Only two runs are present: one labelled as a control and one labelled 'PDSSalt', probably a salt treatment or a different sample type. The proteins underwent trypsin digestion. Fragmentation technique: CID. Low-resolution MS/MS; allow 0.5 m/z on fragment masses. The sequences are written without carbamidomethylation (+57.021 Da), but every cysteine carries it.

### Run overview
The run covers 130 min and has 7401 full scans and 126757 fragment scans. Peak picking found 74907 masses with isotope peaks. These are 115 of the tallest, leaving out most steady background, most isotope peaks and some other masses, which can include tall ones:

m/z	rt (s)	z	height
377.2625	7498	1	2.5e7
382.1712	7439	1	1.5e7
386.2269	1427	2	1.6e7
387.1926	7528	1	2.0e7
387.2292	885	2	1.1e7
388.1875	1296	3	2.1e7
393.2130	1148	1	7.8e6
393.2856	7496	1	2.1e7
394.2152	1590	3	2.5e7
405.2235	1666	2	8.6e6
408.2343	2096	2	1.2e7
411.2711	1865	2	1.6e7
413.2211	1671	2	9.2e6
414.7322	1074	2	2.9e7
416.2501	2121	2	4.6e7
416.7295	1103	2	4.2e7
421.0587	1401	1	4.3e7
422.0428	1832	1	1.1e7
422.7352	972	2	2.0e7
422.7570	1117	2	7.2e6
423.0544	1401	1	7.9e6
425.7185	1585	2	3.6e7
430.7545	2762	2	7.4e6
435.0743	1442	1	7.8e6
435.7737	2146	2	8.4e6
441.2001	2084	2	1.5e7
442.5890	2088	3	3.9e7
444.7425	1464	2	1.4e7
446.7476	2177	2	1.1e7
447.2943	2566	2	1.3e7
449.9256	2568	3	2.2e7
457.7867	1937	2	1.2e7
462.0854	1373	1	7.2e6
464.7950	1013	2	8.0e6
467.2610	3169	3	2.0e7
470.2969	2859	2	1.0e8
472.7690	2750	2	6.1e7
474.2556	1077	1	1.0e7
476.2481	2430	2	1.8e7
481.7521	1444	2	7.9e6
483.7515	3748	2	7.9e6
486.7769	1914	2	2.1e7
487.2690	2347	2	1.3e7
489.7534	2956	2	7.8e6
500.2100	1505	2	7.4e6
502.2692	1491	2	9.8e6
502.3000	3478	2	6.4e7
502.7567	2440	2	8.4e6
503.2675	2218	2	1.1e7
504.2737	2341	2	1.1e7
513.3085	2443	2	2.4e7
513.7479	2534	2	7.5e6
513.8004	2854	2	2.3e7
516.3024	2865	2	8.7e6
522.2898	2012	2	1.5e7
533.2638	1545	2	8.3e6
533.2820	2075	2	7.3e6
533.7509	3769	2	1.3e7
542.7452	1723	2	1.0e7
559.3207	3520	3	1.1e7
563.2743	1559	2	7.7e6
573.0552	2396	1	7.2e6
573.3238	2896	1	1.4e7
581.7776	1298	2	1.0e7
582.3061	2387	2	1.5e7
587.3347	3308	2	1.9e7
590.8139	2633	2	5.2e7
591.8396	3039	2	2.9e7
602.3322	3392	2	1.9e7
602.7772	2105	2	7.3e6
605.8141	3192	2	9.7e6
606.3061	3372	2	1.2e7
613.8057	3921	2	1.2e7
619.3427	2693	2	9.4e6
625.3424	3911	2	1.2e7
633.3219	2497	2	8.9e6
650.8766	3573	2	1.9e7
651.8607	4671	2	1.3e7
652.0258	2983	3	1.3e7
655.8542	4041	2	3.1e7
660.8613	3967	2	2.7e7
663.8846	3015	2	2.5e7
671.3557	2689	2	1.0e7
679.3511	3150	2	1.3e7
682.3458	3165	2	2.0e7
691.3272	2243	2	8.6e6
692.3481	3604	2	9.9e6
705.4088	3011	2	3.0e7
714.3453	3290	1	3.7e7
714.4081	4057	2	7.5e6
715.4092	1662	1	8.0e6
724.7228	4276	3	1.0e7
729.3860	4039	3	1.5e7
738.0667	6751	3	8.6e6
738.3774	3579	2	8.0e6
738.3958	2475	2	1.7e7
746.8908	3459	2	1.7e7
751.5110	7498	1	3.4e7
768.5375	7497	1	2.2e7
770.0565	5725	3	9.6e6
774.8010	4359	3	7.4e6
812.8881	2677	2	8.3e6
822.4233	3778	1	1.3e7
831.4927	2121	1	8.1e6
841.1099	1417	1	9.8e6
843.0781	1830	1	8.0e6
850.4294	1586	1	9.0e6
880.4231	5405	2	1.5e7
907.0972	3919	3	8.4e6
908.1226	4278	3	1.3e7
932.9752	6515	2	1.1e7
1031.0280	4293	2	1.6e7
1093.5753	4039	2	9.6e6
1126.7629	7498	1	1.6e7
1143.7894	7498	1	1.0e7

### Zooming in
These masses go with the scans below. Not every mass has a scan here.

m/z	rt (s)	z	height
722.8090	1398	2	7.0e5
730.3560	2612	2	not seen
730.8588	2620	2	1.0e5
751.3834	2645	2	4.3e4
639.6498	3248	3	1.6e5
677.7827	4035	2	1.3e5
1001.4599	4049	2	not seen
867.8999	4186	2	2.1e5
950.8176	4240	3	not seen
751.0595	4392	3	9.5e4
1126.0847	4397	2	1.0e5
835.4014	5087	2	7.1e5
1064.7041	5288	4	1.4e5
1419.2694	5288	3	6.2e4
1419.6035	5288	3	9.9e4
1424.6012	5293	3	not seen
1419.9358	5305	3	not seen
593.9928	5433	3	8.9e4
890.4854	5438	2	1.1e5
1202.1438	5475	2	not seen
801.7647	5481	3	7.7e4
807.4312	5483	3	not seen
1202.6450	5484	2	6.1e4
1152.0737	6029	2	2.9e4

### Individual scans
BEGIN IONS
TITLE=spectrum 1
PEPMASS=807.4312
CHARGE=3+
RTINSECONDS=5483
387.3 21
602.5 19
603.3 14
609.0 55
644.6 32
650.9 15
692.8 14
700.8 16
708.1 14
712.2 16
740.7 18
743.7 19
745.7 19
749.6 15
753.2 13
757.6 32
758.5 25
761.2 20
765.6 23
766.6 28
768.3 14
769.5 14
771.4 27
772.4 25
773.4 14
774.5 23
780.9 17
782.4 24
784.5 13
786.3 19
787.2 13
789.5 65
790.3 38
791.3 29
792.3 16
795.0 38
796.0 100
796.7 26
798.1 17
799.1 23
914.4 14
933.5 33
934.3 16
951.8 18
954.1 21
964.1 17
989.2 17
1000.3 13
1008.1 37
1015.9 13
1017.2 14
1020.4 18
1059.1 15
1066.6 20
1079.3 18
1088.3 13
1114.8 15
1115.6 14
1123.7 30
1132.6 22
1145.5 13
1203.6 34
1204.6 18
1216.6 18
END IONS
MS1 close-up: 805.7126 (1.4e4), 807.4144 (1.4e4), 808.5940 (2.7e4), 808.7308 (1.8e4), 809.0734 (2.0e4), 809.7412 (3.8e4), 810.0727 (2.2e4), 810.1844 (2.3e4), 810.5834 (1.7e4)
Explained peaks: 387.3 (y3), 789.5 (y7), 933.5 (y9), 1020.4 (y10), 1216.6 (y12), 609.0 (y12++), 644.6 (y13++), 765.6 (y15++), 1132.6 (b11), 1203.6 (b12), 602.5 (b12++), 650.9 (b13++), 1017.2 (b21++), 1066.6 (b22++), 771.4 (y7-H2O), 1008.1 (b21-H2O++), 790.3 (y7 isotope), 934.3 (y9 isotope), 1204.6 (b12 isotope)
Call: TSLISAM[+15.9949]LGEIAPVSGSDTSVVIR isolated at M+1, probability 45%; alternatively TSLISAM[+15.9949]LGEIAPVSGSDTSVVLR isolated at M+1, probability 45%
The sequence fits with Ile and with Leu.

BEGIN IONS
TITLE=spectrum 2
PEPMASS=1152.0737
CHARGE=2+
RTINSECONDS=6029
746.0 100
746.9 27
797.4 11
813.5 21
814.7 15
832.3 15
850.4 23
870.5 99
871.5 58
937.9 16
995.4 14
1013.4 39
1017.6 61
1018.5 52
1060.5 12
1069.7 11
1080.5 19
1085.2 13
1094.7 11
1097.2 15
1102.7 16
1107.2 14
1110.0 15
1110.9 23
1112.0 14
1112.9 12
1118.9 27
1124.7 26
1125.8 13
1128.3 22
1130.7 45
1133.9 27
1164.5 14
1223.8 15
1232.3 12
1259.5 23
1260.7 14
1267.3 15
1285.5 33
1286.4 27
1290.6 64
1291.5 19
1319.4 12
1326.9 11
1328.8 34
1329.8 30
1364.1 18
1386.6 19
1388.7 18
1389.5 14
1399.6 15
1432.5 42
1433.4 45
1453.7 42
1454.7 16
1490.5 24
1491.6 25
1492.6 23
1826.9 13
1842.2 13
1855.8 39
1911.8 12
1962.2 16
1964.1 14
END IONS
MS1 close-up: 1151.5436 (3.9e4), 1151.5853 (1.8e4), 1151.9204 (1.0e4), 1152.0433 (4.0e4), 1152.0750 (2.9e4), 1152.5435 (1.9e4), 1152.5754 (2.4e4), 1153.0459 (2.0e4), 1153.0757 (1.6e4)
Explained peaks: 1080.5 (y10), 1290.6 (y12), 1453.7 (y13), 1826.9 (y16), 850.4 (b8), 1013.4 (b9), 1386.6 (b12), 1855.8 (b17), 832.3 (b8-H2O), 995.4 (b9-H2O), 1291.5 (y12 isotope), 1454.7 (y13 isotope)
Call: FQGGSPYIYPLYGLGELPQGF, probability 90%

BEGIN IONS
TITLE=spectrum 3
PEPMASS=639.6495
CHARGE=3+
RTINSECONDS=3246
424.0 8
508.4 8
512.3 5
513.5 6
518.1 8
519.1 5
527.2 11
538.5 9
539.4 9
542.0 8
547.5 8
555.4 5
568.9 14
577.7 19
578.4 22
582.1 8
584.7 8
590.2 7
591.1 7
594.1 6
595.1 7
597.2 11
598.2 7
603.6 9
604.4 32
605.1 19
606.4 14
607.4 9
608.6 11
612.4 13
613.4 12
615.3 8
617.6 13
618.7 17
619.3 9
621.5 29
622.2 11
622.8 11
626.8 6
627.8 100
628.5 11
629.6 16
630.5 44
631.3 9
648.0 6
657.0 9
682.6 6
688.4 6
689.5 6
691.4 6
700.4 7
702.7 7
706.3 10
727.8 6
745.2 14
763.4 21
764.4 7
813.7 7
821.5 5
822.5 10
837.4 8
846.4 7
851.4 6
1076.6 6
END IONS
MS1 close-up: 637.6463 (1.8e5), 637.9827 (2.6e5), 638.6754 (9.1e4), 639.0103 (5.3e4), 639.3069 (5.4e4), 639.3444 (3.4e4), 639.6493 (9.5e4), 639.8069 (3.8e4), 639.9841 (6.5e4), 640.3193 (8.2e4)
Explained peaks: 706.3 (y6), 763.4 (y7), 630.5 (y12++), 527.2 (b9++), 577.7 (b10++), 657.0 (b12++), 700.4 (b13++), 822.5 (b15++), 568.9 (b10-H2O++), 518.1 (y10++ or y4), 764.4 (y7 isotope)
Call: EFHQDLIGLTGTSDEVR, probability 99%

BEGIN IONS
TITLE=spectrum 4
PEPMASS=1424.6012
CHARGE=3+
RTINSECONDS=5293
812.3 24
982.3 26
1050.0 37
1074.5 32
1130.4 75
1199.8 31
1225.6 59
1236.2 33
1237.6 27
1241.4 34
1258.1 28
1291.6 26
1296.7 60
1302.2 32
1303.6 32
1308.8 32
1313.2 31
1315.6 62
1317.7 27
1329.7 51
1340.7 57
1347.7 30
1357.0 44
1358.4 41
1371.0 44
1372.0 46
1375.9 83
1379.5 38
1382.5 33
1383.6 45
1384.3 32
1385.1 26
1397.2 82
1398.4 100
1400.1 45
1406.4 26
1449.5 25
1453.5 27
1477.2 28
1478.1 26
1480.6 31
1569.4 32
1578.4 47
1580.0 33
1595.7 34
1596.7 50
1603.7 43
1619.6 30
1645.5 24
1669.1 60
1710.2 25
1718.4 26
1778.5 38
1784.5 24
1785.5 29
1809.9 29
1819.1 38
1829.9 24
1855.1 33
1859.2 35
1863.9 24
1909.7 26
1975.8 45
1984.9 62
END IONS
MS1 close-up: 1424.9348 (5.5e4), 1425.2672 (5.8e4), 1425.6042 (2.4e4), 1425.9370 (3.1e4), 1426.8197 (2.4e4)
Explained peaks: 982.3 (y9), 1225.6 (y11), 1453.5 (y13), 1984.9 (y18), 1130.4 (y20++), 1315.6 (y23++), 1603.7 (y28++), 1669.1 (y29++), 1317.7 (b11), 1645.5 (b28++), 1710.2 (b29++), 1819.1 (b31++), 1809.9 (b31-H2O++)
Call: EGVM[+15.9949]EFLLMNHPLDCPICDQGGECDLQDQSMAFGADR, probability 50%; alternatively EGVMEFLLM[+15.9949]NHPLDCPICDQGGECDLQDQSMAFGADR, probability 40%
The fragments leave the site open.

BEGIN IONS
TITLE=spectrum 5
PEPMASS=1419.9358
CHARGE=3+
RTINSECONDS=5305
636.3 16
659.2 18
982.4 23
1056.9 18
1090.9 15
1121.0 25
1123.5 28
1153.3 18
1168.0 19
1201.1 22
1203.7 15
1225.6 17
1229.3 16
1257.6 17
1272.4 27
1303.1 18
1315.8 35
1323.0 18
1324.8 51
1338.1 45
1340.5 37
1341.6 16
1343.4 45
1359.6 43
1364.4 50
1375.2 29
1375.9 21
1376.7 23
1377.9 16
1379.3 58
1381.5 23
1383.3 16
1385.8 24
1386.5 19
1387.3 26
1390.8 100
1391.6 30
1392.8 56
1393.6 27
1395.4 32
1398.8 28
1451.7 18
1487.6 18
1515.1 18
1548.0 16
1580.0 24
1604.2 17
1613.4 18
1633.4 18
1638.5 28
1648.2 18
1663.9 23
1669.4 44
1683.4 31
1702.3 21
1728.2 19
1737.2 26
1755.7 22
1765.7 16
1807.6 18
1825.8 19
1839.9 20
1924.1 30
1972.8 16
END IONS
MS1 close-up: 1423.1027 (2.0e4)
Explained peaks: 636.3 (y6), 982.4 (y9), 1225.6 (y11), 1613.4 (y14), 1315.8 (y23++), 1669.4 (y29++), 1398.8 (b12), 1229.3 (b21++), 1257.6 (b22++), 1580.0 (b27++)
Call: EGVMEFLLMNHPLDCPICDQGGECDLQDQSMAFGADR isolated at M+2, probability 45%; alternatively EGVMEFLLMN[+0.9840]HPLDCPICDQGGECDLQDQSMAFGADR isolated at M+1, probability 15%
The 1 Da shift has two readings: isotope or deamidation.

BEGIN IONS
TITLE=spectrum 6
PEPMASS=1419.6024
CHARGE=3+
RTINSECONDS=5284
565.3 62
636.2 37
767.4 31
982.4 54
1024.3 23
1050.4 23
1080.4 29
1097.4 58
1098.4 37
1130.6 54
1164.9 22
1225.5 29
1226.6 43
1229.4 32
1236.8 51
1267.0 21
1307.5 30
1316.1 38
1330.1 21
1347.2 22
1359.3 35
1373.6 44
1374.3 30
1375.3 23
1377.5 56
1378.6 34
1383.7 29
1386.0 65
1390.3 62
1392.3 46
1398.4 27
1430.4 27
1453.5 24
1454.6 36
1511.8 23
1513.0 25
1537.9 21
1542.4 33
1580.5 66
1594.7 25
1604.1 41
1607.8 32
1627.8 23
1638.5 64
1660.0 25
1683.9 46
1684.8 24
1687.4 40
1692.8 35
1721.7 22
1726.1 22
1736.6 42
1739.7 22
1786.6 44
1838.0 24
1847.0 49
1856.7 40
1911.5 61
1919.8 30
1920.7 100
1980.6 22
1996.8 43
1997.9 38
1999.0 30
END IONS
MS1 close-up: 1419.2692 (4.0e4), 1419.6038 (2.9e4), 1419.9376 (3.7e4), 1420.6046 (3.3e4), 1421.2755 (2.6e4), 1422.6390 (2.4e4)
Explained peaks: 565.3 (y5), 636.2 (y6), 767.4 (y7), 982.4 (y9), 1097.4 (y10), 1225.5 (y11), 1453.5 (y13), 1856.7 (y17), 1130.6 (y20++), 1604.1 (y28++), 1726.1 (y30++), 1920.7 (y33++), 1050.4 (b9), 1511.8 (b13), 1996.8 (b17), 1229.4 (b21++), 1580.5 (b27++), 1919.8 (b33++), 1080.4 (y10-NH3), 1594.7 (y28-H2O++), 1660.0 (y29-H2O++), 1692.8 (b29-H2O++), 1098.4 (y10 isotope), 1997.9 (b17 isotope)
Call: EGVMEFLLMNHPLDCPICDQGGECDLQDQSMAFGADR isolated at M+1, probability 60%; alternatively EGVMEFLLMN[+0.9840]HPLDCPICDQGGECDLQDQSMAFGADR, probability 10%; alternatively EGVMEFLLMNHPLDCPICDQ[+0.9840]GGECDLQDQSMAFGADR, probability 10%; alternatively EGVMEFLLMNHPLDCPICDQGGECDLQ[+0.9840]DQSMAFGADR, probability 5%

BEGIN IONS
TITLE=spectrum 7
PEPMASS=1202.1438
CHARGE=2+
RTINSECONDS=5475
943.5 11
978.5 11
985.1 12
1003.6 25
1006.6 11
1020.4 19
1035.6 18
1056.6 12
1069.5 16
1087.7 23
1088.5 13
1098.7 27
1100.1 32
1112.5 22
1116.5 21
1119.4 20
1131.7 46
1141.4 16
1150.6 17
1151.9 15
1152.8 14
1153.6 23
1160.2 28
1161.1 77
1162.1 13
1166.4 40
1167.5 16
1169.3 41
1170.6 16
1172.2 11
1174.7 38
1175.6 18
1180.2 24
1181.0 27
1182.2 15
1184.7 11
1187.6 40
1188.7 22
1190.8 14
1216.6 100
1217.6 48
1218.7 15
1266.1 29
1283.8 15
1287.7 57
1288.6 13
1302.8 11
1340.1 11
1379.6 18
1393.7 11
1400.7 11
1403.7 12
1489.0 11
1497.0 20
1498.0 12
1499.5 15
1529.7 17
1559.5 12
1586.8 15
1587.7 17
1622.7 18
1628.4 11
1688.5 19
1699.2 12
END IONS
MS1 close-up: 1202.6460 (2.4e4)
Explained peaks: 1020.4 (y10), 1216.6 (y12), 1287.7 (y13), 1400.7 (y14), 1529.7 (y15), 1586.8 (y16), 1003.6 (b10), 1116.5 (b11), 1187.6 (b12), 1188.7 (b12 isotope), 1217.6 (y12 isotope), 1288.6 (y13 isotope), 1587.7 (y16 isotope)
Call: TSLISAMLGEIAPVSGSDTSVVIR, probability 45%; alternatively TSLISAMLGEIAPVSGSDTSVVLR, probability 45%
The sequence fits with Ile and with Leu.

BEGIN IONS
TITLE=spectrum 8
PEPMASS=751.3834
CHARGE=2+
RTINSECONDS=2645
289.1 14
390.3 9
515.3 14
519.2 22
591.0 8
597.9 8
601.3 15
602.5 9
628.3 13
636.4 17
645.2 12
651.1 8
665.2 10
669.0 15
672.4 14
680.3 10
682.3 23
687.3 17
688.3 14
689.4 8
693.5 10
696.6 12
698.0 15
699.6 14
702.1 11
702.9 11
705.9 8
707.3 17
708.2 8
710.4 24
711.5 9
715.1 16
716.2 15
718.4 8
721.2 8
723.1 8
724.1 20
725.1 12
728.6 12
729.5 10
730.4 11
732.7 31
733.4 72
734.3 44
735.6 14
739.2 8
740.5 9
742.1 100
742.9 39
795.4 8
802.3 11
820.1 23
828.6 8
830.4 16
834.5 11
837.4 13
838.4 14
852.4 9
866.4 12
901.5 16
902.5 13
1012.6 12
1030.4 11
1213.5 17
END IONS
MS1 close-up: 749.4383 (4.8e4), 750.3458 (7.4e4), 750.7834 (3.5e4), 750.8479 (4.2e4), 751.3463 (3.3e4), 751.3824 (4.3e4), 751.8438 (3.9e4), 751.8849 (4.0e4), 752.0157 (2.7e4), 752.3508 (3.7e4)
Explained peaks: 289.1 (y3), 515.3 (y5), 830.4 (y8), 901.5 (y9), 1030.4 (y10), 687.3 (y14++), 723.1 (y15++), 601.3 (b7), 672.4 (b8), 1213.5 (b13), 742.1 (prec-H2O++)
Call: GAASGQEADTVLLGGR, probability 99%

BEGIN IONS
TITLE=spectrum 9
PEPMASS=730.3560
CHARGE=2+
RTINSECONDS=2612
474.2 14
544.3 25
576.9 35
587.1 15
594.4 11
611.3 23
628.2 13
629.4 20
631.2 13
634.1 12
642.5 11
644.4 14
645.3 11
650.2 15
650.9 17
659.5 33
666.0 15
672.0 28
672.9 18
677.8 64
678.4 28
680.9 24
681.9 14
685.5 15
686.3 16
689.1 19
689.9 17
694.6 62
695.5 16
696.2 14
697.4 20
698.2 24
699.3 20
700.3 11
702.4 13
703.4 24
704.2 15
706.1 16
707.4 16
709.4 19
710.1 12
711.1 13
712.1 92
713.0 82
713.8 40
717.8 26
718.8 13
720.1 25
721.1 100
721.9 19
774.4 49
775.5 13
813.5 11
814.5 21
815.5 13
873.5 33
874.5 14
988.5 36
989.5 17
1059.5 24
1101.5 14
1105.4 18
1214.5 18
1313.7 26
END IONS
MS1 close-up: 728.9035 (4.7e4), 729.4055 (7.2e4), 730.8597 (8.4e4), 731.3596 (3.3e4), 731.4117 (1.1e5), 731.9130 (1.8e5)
Explained peaks: 474.2 (y4), 611.3 (y5), 774.4 (y6), 873.5 (y7), 988.5 (y8), 1059.5 (y9), 659.5 (y11++), 694.6 (y12++), 587.1 (b6), 686.3 (b7), 1101.5 (b10), 1214.5 (b11), 1313.7 (b12), 721.1 (prec-H2O++), 775.5 (y6 isotope), 874.5 (y7 isotope), 989.5 (y8 isotope)
Call: AAEEADVYHDLVK, probability 99%

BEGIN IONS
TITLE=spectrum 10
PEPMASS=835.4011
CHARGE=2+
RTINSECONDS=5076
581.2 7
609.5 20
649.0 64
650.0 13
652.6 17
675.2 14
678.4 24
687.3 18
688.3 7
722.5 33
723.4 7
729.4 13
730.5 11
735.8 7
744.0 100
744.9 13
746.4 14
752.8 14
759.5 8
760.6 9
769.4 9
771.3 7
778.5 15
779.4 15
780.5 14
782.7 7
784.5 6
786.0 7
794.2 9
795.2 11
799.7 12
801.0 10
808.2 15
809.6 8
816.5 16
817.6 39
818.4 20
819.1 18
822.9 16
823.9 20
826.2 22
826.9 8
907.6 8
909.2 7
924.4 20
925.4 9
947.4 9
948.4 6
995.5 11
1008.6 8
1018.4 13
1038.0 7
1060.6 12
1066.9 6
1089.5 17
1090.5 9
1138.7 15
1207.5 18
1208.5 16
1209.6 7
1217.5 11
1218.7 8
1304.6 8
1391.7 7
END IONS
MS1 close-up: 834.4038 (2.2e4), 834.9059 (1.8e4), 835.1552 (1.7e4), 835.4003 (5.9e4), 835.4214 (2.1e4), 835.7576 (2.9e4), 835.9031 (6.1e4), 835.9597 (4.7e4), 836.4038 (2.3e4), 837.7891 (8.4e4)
Explained peaks: 581.2 (y6), 652.6 (y7), 924.4 (y11), 995.5 (y12), 675.2 (b6), 746.4 (b7), 947.4 (b10), 1018.4 (b11), 1089.5 (b12), 1217.5 (b14), 1304.6 (b15), 1391.7 (b16), 729.4 (b7-NH3), 925.4 (y11 isotope), 948.4 (b10 isotope), 1090.5 (b12 isotope), 1218.7 (b14 isotope)
Call: WFGGNLASGGAAGASSLF, probability 99%

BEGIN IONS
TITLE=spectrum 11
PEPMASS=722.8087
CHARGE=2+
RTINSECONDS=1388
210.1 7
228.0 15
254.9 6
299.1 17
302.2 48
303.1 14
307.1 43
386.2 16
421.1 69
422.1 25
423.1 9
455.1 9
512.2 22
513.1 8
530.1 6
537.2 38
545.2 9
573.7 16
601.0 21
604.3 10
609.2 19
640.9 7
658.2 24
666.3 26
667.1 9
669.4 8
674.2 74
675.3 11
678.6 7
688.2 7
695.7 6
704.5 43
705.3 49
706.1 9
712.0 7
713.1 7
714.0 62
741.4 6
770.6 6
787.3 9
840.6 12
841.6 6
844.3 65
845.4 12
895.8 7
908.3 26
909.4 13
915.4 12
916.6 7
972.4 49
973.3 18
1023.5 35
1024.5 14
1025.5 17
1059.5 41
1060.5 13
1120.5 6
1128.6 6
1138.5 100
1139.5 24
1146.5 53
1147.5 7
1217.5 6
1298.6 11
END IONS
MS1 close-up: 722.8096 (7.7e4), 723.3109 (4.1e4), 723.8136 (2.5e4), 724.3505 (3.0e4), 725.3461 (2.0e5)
Explained peaks: 307.1 (y2), 422.1 (y3), 537.2 (y4), 674.2 (y5), 787.3 (y6), 844.3 (y7), 915.4 (y8), 972.4 (y9), 1059.5 (y10), 1146.5 (y11), 573.7 (y11++), 1217.5 (y12), 609.2 (y12++), 666.3 (y13++), 228.0 (b2), 299.1 (b3), 386.2 (b4), 658.2 (b8), 908.3 (b10), 1023.5 (b11), 1138.5 (b12), 1298.6 (b13), 1128.6 (y11-H2O), 210.1 (b2-H2O), 455.1 (b5-H2O), 1120.5 (b12-H2O), 512.2 (b6-H2O or b11++), 714.0 (prec-H2O++), 423.1 (y3 isotope), 675.3 (y5 isotope), 845.4 (y7 isotope), 909.4 (b10 isotope), 973.3 (y9 isotope), 1024.5 (b11 isotope), 1060.5 (y10 isotope), 1139.5 (b12 isotope), 1147.5 (y11 isotope)
Call: [+42.0106]-ANASSGAGIHDDCK, probability 99%

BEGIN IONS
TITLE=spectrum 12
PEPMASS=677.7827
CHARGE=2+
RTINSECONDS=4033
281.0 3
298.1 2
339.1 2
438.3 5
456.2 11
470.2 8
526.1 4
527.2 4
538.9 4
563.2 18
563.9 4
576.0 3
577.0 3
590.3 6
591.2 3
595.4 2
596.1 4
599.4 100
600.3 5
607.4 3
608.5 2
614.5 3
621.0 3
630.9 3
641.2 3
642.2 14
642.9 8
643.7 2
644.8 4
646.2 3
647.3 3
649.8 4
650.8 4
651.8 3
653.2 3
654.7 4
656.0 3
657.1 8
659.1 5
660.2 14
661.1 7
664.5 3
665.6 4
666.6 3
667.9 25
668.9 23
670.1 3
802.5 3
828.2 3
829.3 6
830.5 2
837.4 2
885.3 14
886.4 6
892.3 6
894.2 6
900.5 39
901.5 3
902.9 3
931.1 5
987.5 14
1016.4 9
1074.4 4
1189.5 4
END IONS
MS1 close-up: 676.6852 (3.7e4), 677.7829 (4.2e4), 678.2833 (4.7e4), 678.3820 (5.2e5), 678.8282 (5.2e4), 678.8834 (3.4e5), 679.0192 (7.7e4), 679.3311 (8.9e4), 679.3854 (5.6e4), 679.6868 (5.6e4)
Explained peaks: 281.0 (y2), 526.1 (y5), 828.2 (y9), 885.3 (y10), 1016.4 (y11), 339.1 (b4), 470.2 (b5), 641.2 (b8), 829.3 (b10), 886.4 (b11), 1074.4 (b13), 1189.5 (b14), 830.5 (b10 isotope)
Call: VAPAMGGGGMGGMDF, probability 99%

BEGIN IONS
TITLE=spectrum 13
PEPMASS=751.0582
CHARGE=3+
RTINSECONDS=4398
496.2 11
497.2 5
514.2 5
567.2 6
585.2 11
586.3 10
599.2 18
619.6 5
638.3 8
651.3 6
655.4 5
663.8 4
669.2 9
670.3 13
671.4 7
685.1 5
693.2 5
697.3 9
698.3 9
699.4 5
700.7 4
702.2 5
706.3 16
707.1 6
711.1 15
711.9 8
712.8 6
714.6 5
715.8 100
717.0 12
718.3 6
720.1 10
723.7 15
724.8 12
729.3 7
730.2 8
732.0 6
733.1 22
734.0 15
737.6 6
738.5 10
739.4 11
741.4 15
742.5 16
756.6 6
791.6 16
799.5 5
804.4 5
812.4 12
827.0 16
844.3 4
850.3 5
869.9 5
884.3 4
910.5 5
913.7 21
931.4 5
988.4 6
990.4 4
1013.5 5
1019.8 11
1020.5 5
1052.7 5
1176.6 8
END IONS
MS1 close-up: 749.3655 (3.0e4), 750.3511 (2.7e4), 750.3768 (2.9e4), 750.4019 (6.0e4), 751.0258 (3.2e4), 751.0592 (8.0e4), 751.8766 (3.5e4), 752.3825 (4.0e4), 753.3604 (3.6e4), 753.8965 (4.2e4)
Explained peaks: 599.2 (y5), 670.3 (y6), 741.4 (y7), 812.4 (y8), 913.7 (y19++), 1019.8 (y21++), 738.5 (b8), 585.2 (b12++), 791.6 (b17++), 827.0 (b18++), 671.4 (y6 isotope)
Call: NVVLPTGGDAMIASLAAAPEPEK, probability 45%; alternatively NVVLPTGGDAMIASIAAAPEPEK, probability 45%
The sequence fits with Ile and with Leu.

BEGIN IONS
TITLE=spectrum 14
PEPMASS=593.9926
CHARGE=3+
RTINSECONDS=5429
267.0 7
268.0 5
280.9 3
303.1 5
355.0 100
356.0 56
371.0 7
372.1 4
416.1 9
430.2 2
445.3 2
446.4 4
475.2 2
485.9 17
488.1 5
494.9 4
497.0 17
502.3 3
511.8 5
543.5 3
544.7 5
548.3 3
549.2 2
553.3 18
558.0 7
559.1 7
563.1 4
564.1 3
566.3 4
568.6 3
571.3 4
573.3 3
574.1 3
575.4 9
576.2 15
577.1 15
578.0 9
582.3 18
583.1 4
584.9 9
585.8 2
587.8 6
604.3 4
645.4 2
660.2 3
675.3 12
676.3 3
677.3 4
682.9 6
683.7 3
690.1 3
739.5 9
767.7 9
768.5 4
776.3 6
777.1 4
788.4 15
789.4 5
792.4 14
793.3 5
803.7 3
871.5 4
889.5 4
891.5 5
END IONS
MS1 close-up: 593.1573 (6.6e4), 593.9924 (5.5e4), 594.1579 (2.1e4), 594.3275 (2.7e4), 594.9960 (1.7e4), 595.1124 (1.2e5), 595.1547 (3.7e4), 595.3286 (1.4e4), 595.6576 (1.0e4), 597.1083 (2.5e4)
Explained peaks: 303.1 (y2), 416.1 (y3), 677.3 (y5), 792.4 (y6), 891.5 (y7), 497.0 (y8++), 553.3 (y9++), 604.3 (b5), 675.3 (b6), 788.4 (b7), 889.5 (b8), 739.5 (b13++), 485.9 (b9-H2O++), 576.2 (a5), 676.3 (b6 isotope), 789.4 (b7 isotope), 793.3 (y6 isotope)
Call: LDYVLALTVDNFLQR, probability 99%

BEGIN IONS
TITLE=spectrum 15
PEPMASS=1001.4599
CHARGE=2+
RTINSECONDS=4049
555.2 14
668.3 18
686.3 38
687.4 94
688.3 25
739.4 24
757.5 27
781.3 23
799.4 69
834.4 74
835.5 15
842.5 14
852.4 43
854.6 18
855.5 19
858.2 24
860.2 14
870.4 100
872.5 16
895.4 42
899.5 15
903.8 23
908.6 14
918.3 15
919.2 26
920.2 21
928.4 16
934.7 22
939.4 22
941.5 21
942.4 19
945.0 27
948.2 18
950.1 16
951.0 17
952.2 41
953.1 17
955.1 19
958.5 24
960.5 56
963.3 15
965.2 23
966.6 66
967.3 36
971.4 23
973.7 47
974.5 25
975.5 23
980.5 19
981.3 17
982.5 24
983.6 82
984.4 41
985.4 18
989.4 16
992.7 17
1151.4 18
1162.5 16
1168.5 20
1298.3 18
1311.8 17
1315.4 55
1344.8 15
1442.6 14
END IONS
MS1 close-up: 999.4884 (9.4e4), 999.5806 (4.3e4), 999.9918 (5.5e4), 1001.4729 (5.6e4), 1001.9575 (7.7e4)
Explained peaks: 687.4 (y7), 834.4 (y8), 1162.5 (y11), 1168.5 (b9), 1315.4 (b10), 1151.4 (b9-NH3), 992.7 (prec-H2O++), 688.3 (y7 isotope), 835.5 (y8 isotope)
Call: FCEQFQDNVFPSLSGAR, probability 90%

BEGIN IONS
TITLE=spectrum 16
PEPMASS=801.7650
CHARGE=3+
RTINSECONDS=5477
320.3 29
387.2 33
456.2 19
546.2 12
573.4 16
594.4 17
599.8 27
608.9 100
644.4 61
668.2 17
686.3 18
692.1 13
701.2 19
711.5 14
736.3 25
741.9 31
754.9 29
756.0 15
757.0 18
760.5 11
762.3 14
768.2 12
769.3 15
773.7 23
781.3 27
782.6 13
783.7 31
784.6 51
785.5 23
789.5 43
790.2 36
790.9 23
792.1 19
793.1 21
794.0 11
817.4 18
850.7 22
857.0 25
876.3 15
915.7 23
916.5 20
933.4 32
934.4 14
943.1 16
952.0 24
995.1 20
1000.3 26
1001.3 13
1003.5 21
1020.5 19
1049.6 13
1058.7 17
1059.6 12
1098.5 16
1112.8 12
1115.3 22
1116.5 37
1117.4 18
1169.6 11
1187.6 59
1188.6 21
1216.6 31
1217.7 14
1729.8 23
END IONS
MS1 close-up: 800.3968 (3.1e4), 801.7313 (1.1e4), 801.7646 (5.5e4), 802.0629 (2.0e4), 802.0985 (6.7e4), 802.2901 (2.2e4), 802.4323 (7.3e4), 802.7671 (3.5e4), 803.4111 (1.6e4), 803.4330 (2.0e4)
Explained peaks: 387.2 (y3), 573.4 (y5), 789.5 (y7), 876.3 (y8), 933.4 (y9), 1020.5 (y10), 1216.6 (y12), 608.9 (y12++), 644.4 (y13++), 701.2 (y14++), 850.7 (y17++), 952.0 (y19++), 995.1 (y20++), 817.4 (b8), 1003.5 (b10), 1116.5 (b11), 1187.6 (b12), 594.4 (b12++), 736.3 (b15++), 1729.8 (b18), 1058.7 (b22++), 1115.3 (b23++), 599.8 (y12-H2O++), 686.3 (b7-H2O), 1098.5 (b11-H2O), 1169.6 (b12-H2O), 1049.6 (b22-H2O++), 934.4 (y9 isotope), 1117.4 (b11 isotope), 1188.6 (b12 isotope), 1217.7 (y12 isotope)
Call: TSLISAMLGEIAPVSGSDTSVVIR, probability 50%; alternatively TSLISAMLGEIAPVSGSDTSVVLR, probability 50%
The sequence fits with Ile and with Leu.

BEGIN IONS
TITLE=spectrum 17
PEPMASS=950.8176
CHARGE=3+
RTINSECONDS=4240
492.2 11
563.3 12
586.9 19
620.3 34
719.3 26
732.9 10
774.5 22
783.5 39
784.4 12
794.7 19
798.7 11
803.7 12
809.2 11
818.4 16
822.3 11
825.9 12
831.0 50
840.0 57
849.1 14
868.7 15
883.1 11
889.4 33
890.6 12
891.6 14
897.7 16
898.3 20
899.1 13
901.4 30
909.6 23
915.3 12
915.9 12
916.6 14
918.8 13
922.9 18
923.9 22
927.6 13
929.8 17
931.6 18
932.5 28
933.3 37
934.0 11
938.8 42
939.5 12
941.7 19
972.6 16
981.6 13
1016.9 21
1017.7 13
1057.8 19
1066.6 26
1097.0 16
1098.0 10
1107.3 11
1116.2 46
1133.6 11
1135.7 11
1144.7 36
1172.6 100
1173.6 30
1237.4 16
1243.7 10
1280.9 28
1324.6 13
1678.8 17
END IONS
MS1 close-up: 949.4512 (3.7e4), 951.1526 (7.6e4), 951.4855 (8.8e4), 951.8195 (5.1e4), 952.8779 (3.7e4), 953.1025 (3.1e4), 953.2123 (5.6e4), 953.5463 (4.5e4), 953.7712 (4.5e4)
Explained peaks: 563.3 (y6), 620.3 (y7), 719.3 (y8), 818.4 (y9), 889.4 (y10), 1172.6 (y13), 586.9 (y13++), 783.5 (b17++), 1678.8 (b18), 840.0 (b18++), 981.6 (b21++), 1116.2 (b24++), 1144.7 (b25++), 1237.4 (b27++), 1280.9 (b28++), 1324.6 (b29++), 927.6 (y19-H2O++), 774.5 (b17-H2O++), 831.0 (b18-H2O++), 972.6 (b21-H2O++), 1107.3 (b24-H2O++), 1135.7 (b25-H2O++), 1057.8 (y23++ or b23-H2O++), 1066.6 (b13 or b23++), 890.6 (y10 isotope), 1173.6 (y13 isotope)
Call: TVLGDHGGGAGGSLWEALPSVAVVGGQSSGK, probability 99%

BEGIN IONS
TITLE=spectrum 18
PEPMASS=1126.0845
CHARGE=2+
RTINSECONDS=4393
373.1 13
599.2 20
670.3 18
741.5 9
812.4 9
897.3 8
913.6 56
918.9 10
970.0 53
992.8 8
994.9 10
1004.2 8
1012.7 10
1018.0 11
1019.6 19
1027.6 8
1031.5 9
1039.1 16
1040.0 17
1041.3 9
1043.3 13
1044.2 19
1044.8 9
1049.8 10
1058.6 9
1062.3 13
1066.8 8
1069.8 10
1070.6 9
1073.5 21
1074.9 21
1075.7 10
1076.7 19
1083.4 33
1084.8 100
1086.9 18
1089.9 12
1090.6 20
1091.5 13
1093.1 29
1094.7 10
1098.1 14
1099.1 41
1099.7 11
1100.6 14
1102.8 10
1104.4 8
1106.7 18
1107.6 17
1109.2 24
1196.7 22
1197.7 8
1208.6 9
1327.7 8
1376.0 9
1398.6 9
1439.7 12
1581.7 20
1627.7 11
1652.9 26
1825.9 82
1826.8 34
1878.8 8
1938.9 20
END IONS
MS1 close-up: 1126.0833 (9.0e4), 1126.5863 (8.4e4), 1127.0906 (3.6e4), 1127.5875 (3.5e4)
Explained peaks: 373.1 (y3), 599.2 (y5), 670.3 (y6), 812.4 (y8), 1083.4 (y11), 1196.7 (y12), 1327.7 (y13), 1398.6 (y14), 1627.7 (y17), 1825.9 (y19), 913.6 (y19++), 1938.9 (y20), 970.0 (y20++), 1019.6 (y21++), 1439.7 (b15), 1581.7 (b17), 1652.9 (b18), 1878.8 (b20), 1197.7 (y12 isotope), 1826.8 (y19 isotope)
Call: NVVLPTGGDAMIASLAAAPEPEK, probability 50%; alternatively NVVLPTGGDAMIASIAAAPEPEK, probability 50%
The sequence fits with Ile and with Leu.

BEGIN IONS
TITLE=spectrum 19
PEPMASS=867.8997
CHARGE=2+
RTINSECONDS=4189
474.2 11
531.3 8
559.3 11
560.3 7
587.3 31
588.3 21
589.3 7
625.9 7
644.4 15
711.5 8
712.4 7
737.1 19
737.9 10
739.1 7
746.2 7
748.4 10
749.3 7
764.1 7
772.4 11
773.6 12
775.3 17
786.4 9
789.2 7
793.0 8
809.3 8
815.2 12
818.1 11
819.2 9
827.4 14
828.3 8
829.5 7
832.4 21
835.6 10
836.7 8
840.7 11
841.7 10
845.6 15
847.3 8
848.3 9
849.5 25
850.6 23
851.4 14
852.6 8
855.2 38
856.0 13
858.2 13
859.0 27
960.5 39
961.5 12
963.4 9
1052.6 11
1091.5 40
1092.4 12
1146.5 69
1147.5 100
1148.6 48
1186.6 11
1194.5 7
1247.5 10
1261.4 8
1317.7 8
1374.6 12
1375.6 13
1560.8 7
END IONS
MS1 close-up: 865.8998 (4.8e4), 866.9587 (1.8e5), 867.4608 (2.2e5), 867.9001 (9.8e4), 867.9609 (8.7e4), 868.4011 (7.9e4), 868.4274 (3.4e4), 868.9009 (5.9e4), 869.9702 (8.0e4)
Explained peaks: 474.2 (y4), 531.3 (y5), 772.4 (y7), 960.5 (y9), 1247.5 (y12), 775.3 (b7), 832.4 (b8), 963.4 (b9), 1261.4 (b12), 1560.8 (b15), 644.4 (y6 or b6), 1091.5 (y10 or b10), 859.0 (prec-H2O++), 961.5 (y9 isotope)
Call: GWDEGVMGMQLGEVAR, probability 95%

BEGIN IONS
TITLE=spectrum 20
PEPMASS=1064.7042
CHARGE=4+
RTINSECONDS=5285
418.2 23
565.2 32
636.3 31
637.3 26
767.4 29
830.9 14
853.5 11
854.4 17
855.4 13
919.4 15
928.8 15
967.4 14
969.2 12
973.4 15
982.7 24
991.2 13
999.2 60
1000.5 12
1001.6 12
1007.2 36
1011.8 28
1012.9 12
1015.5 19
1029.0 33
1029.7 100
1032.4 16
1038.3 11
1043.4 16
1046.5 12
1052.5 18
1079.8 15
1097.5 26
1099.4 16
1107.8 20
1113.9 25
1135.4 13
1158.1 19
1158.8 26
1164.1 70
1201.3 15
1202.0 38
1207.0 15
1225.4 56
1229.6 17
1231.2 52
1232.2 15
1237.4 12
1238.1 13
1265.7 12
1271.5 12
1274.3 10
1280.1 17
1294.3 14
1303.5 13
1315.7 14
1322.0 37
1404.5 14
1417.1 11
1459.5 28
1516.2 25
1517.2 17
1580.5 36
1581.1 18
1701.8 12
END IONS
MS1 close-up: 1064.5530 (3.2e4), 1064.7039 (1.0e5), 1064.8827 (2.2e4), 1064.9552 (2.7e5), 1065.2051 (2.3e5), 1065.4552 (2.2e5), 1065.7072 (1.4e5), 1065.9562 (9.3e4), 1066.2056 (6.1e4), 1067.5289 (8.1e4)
Explained peaks: 418.2 (y4), 565.2 (y5), 636.3 (y6), 767.4 (y7), 854.4 (y8), 1097.5 (y10), 1225.4 (y11), 1315.7 (y23++), 919.4 (b8), 999.2 (b17++), 1322.0 (b23++), 1459.5 (b25++), 1516.2 (b26++), 1580.5 (b27++), 1701.8 (b29++)
Call: EGVMEFLLMNHPLDCPICDQGGECDLQDQSMAFGADR, probability 90%

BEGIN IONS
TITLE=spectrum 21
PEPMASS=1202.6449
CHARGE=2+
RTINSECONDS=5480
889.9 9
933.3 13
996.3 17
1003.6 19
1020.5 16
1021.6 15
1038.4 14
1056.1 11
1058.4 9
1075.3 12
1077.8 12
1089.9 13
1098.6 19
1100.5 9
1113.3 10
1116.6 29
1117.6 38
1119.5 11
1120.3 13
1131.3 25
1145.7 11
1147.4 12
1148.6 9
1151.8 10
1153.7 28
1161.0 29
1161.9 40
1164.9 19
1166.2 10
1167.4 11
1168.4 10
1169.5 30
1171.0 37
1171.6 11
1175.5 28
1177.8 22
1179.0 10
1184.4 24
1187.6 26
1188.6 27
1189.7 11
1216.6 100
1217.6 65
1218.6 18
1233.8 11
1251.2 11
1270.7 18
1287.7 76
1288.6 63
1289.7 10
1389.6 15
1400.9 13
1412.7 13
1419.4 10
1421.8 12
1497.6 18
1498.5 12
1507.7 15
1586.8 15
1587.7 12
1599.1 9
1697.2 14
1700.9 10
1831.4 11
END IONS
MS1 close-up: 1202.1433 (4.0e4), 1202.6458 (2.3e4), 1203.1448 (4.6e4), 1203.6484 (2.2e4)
Explained peaks: 1020.5 (y10), 1119.5 (y11), 1216.6 (y12), 1287.7 (y13), 1400.9 (y14), 1586.8 (y16), 1151.8 (y23++), 1003.6 (b10), 1116.6 (b11), 1187.6 (b12), 1270.7 (y13-NH3), 1098.6 (b11-H2O), 1217.6 (y12 isotope), 1288.6 (y13 isotope), 1587.7 (y16 isotope)
Call: TSLISAMLGEIAPVSGSDTSVVIR isolated at M+1, probability 45%; alternatively TSLISAMLGEIAPVSGSDTSVVLR isolated at M+1, probability 45%
The sequence fits with Ile and with Leu.

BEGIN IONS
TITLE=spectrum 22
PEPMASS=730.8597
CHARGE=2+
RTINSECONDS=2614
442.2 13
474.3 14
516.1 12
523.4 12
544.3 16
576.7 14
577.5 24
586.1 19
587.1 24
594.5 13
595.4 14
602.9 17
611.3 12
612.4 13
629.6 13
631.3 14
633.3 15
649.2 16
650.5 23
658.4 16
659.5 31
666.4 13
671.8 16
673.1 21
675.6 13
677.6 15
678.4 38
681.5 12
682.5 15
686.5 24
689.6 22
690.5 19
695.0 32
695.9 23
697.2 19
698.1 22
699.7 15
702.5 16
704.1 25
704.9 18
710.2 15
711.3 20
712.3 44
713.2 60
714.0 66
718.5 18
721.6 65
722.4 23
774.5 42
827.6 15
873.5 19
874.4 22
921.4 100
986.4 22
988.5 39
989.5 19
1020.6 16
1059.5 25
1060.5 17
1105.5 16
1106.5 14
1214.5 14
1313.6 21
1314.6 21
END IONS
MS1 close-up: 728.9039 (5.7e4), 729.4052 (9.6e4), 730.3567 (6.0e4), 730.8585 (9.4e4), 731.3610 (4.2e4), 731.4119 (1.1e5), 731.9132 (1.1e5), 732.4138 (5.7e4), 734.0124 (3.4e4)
Explained peaks: 474.3 (y4), 611.3 (y5), 774.5 (y6), 873.5 (y7), 988.5 (y8), 1059.5 (y9), 659.5 (y11++), 695.0 (y12++), 587.1 (b6), 986.4 (b9), 1214.5 (b11), 1313.6 (b12), 721.6 (prec-H2O++), 989.5 (y8 isotope), 1060.5 (y9 isotope), 1314.6 (b12 isotope)
Call: AAEEADVYHDLVK isolated at M+1, probability 99%

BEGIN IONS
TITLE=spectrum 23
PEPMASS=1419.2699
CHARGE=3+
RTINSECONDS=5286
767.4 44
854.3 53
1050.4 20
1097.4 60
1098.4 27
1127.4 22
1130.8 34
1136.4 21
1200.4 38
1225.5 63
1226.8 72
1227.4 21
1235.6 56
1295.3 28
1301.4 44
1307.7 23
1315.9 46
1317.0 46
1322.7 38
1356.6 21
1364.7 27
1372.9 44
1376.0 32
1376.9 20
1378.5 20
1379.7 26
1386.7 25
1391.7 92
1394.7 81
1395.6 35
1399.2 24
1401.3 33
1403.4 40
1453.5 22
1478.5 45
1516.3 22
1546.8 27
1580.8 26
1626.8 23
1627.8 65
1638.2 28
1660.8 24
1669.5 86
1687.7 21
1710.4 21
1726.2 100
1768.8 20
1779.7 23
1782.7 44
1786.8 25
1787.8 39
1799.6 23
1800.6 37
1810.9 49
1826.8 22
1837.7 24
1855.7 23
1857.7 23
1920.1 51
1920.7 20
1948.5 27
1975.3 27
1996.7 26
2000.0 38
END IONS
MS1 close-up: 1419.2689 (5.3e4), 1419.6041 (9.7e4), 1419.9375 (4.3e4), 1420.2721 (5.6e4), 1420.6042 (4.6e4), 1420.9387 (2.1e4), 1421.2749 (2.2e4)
Same neutral mass as scan 20, in a different charge state and at about the same time. Shared peaks include that scan's b26++, y7, y8, y10, y11 and y23++.
Explained peaks: 767.4 (y7), 854.3 (y8), 1097.4 (y10), 1225.5 (y11), 1453.5 (y13), 1799.6 (y16), 1130.8 (y20++), 1235.6 (y22++), 1315.9 (y23++), 1372.9 (y24++), 1478.5 (y26++), 1546.8 (y27++), 1669.5 (y29++), 1726.2 (y30++), 1855.7 (y32++), 1920.7 (y33++), 1626.8 (b14), 1786.8 (b15), 1136.4 (b19++), 1200.4 (b20++), 1516.3 (b26++), 1638.2 (b28++), 1810.9 (b31++), 1948.5 (b34++), 1768.8 (b15-H2O), 1127.4 (b19-H2O++), 1050.4 (y19++ or b9), 1782.7 (y31++ or y16-NH3), 1975.3 (b35-NH3++ or b35-H2O++), 1098.4 (y10 isotope)
Call: EGVMEFLLMNHPLDCPICDQGGECDLQDQSMAFGADR, probability 99%

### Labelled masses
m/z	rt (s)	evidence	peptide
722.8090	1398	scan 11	[+42.0106]-ANASSGAGIHDDCK
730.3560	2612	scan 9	AAEEADVYHDLVK
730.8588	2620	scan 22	AAEEADVYHDLVK isolated at M+1
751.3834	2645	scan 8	GAASGQEADTVLLGGR
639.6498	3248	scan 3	EFHQDLIGLTGTSDEVR
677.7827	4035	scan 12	VAPAMGGGGMGGMDF
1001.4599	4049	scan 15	FCEQFQDNVFPSLSGAR
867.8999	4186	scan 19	GWDEGVMGMQLGEVAR
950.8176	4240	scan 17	TVLGDHGGGAGGSLWEALPSVAVVGGQSSGK
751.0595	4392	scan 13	NVVLPTGGDAMIASLAAAPEPEK (I or L uncertain)
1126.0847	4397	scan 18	NVVLPTGGDAMIASLAAAPEPEK (I or L uncertain)
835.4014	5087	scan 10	WFGGNLASGGAAGASSLF
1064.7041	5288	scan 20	EGVMEFLLMNHPLDCPICDQGGECDLQDQSMAFGADR
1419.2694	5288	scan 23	EGVMEFLLMNHPLDCPICDQGGECDLQDQSMAFGADR
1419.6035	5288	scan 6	EGVMEFLLMNHPLDCPICDQGGECDLQDQSMAFGADR isolated at M+1 (modification uncertain)
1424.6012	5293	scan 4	EGVM[+15.9949]EFLLMNHPLDCPICDQGGECDLQDQSMAFGADR (site uncertain)
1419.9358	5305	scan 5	EGVMEFLLMNHPLDCPICDQGGECDLQDQSMAFGADR isolated at M+2 (only a guess)
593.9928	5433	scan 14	LDYVLALTVDNFLQR
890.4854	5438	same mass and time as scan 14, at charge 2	LDYVLALTVDNFLQR
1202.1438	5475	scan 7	TSLISAMLGEIAPVSGSDTSVVIR (I or L uncertain)
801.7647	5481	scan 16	TSLISAMLGEIAPVSGSDTSVVIR (I or L uncertain)
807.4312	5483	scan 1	TSLISAM[+15.9949]LGEIAPVSGSDTSVVIR isolated at M+1 (I or L uncertain)
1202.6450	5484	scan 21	TSLISAMLGEIAPVSGSDTSVVIR isolated at M+1 (I or L uncertain)
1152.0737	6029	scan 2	FQGGSPYIYPLYGLGELPQGF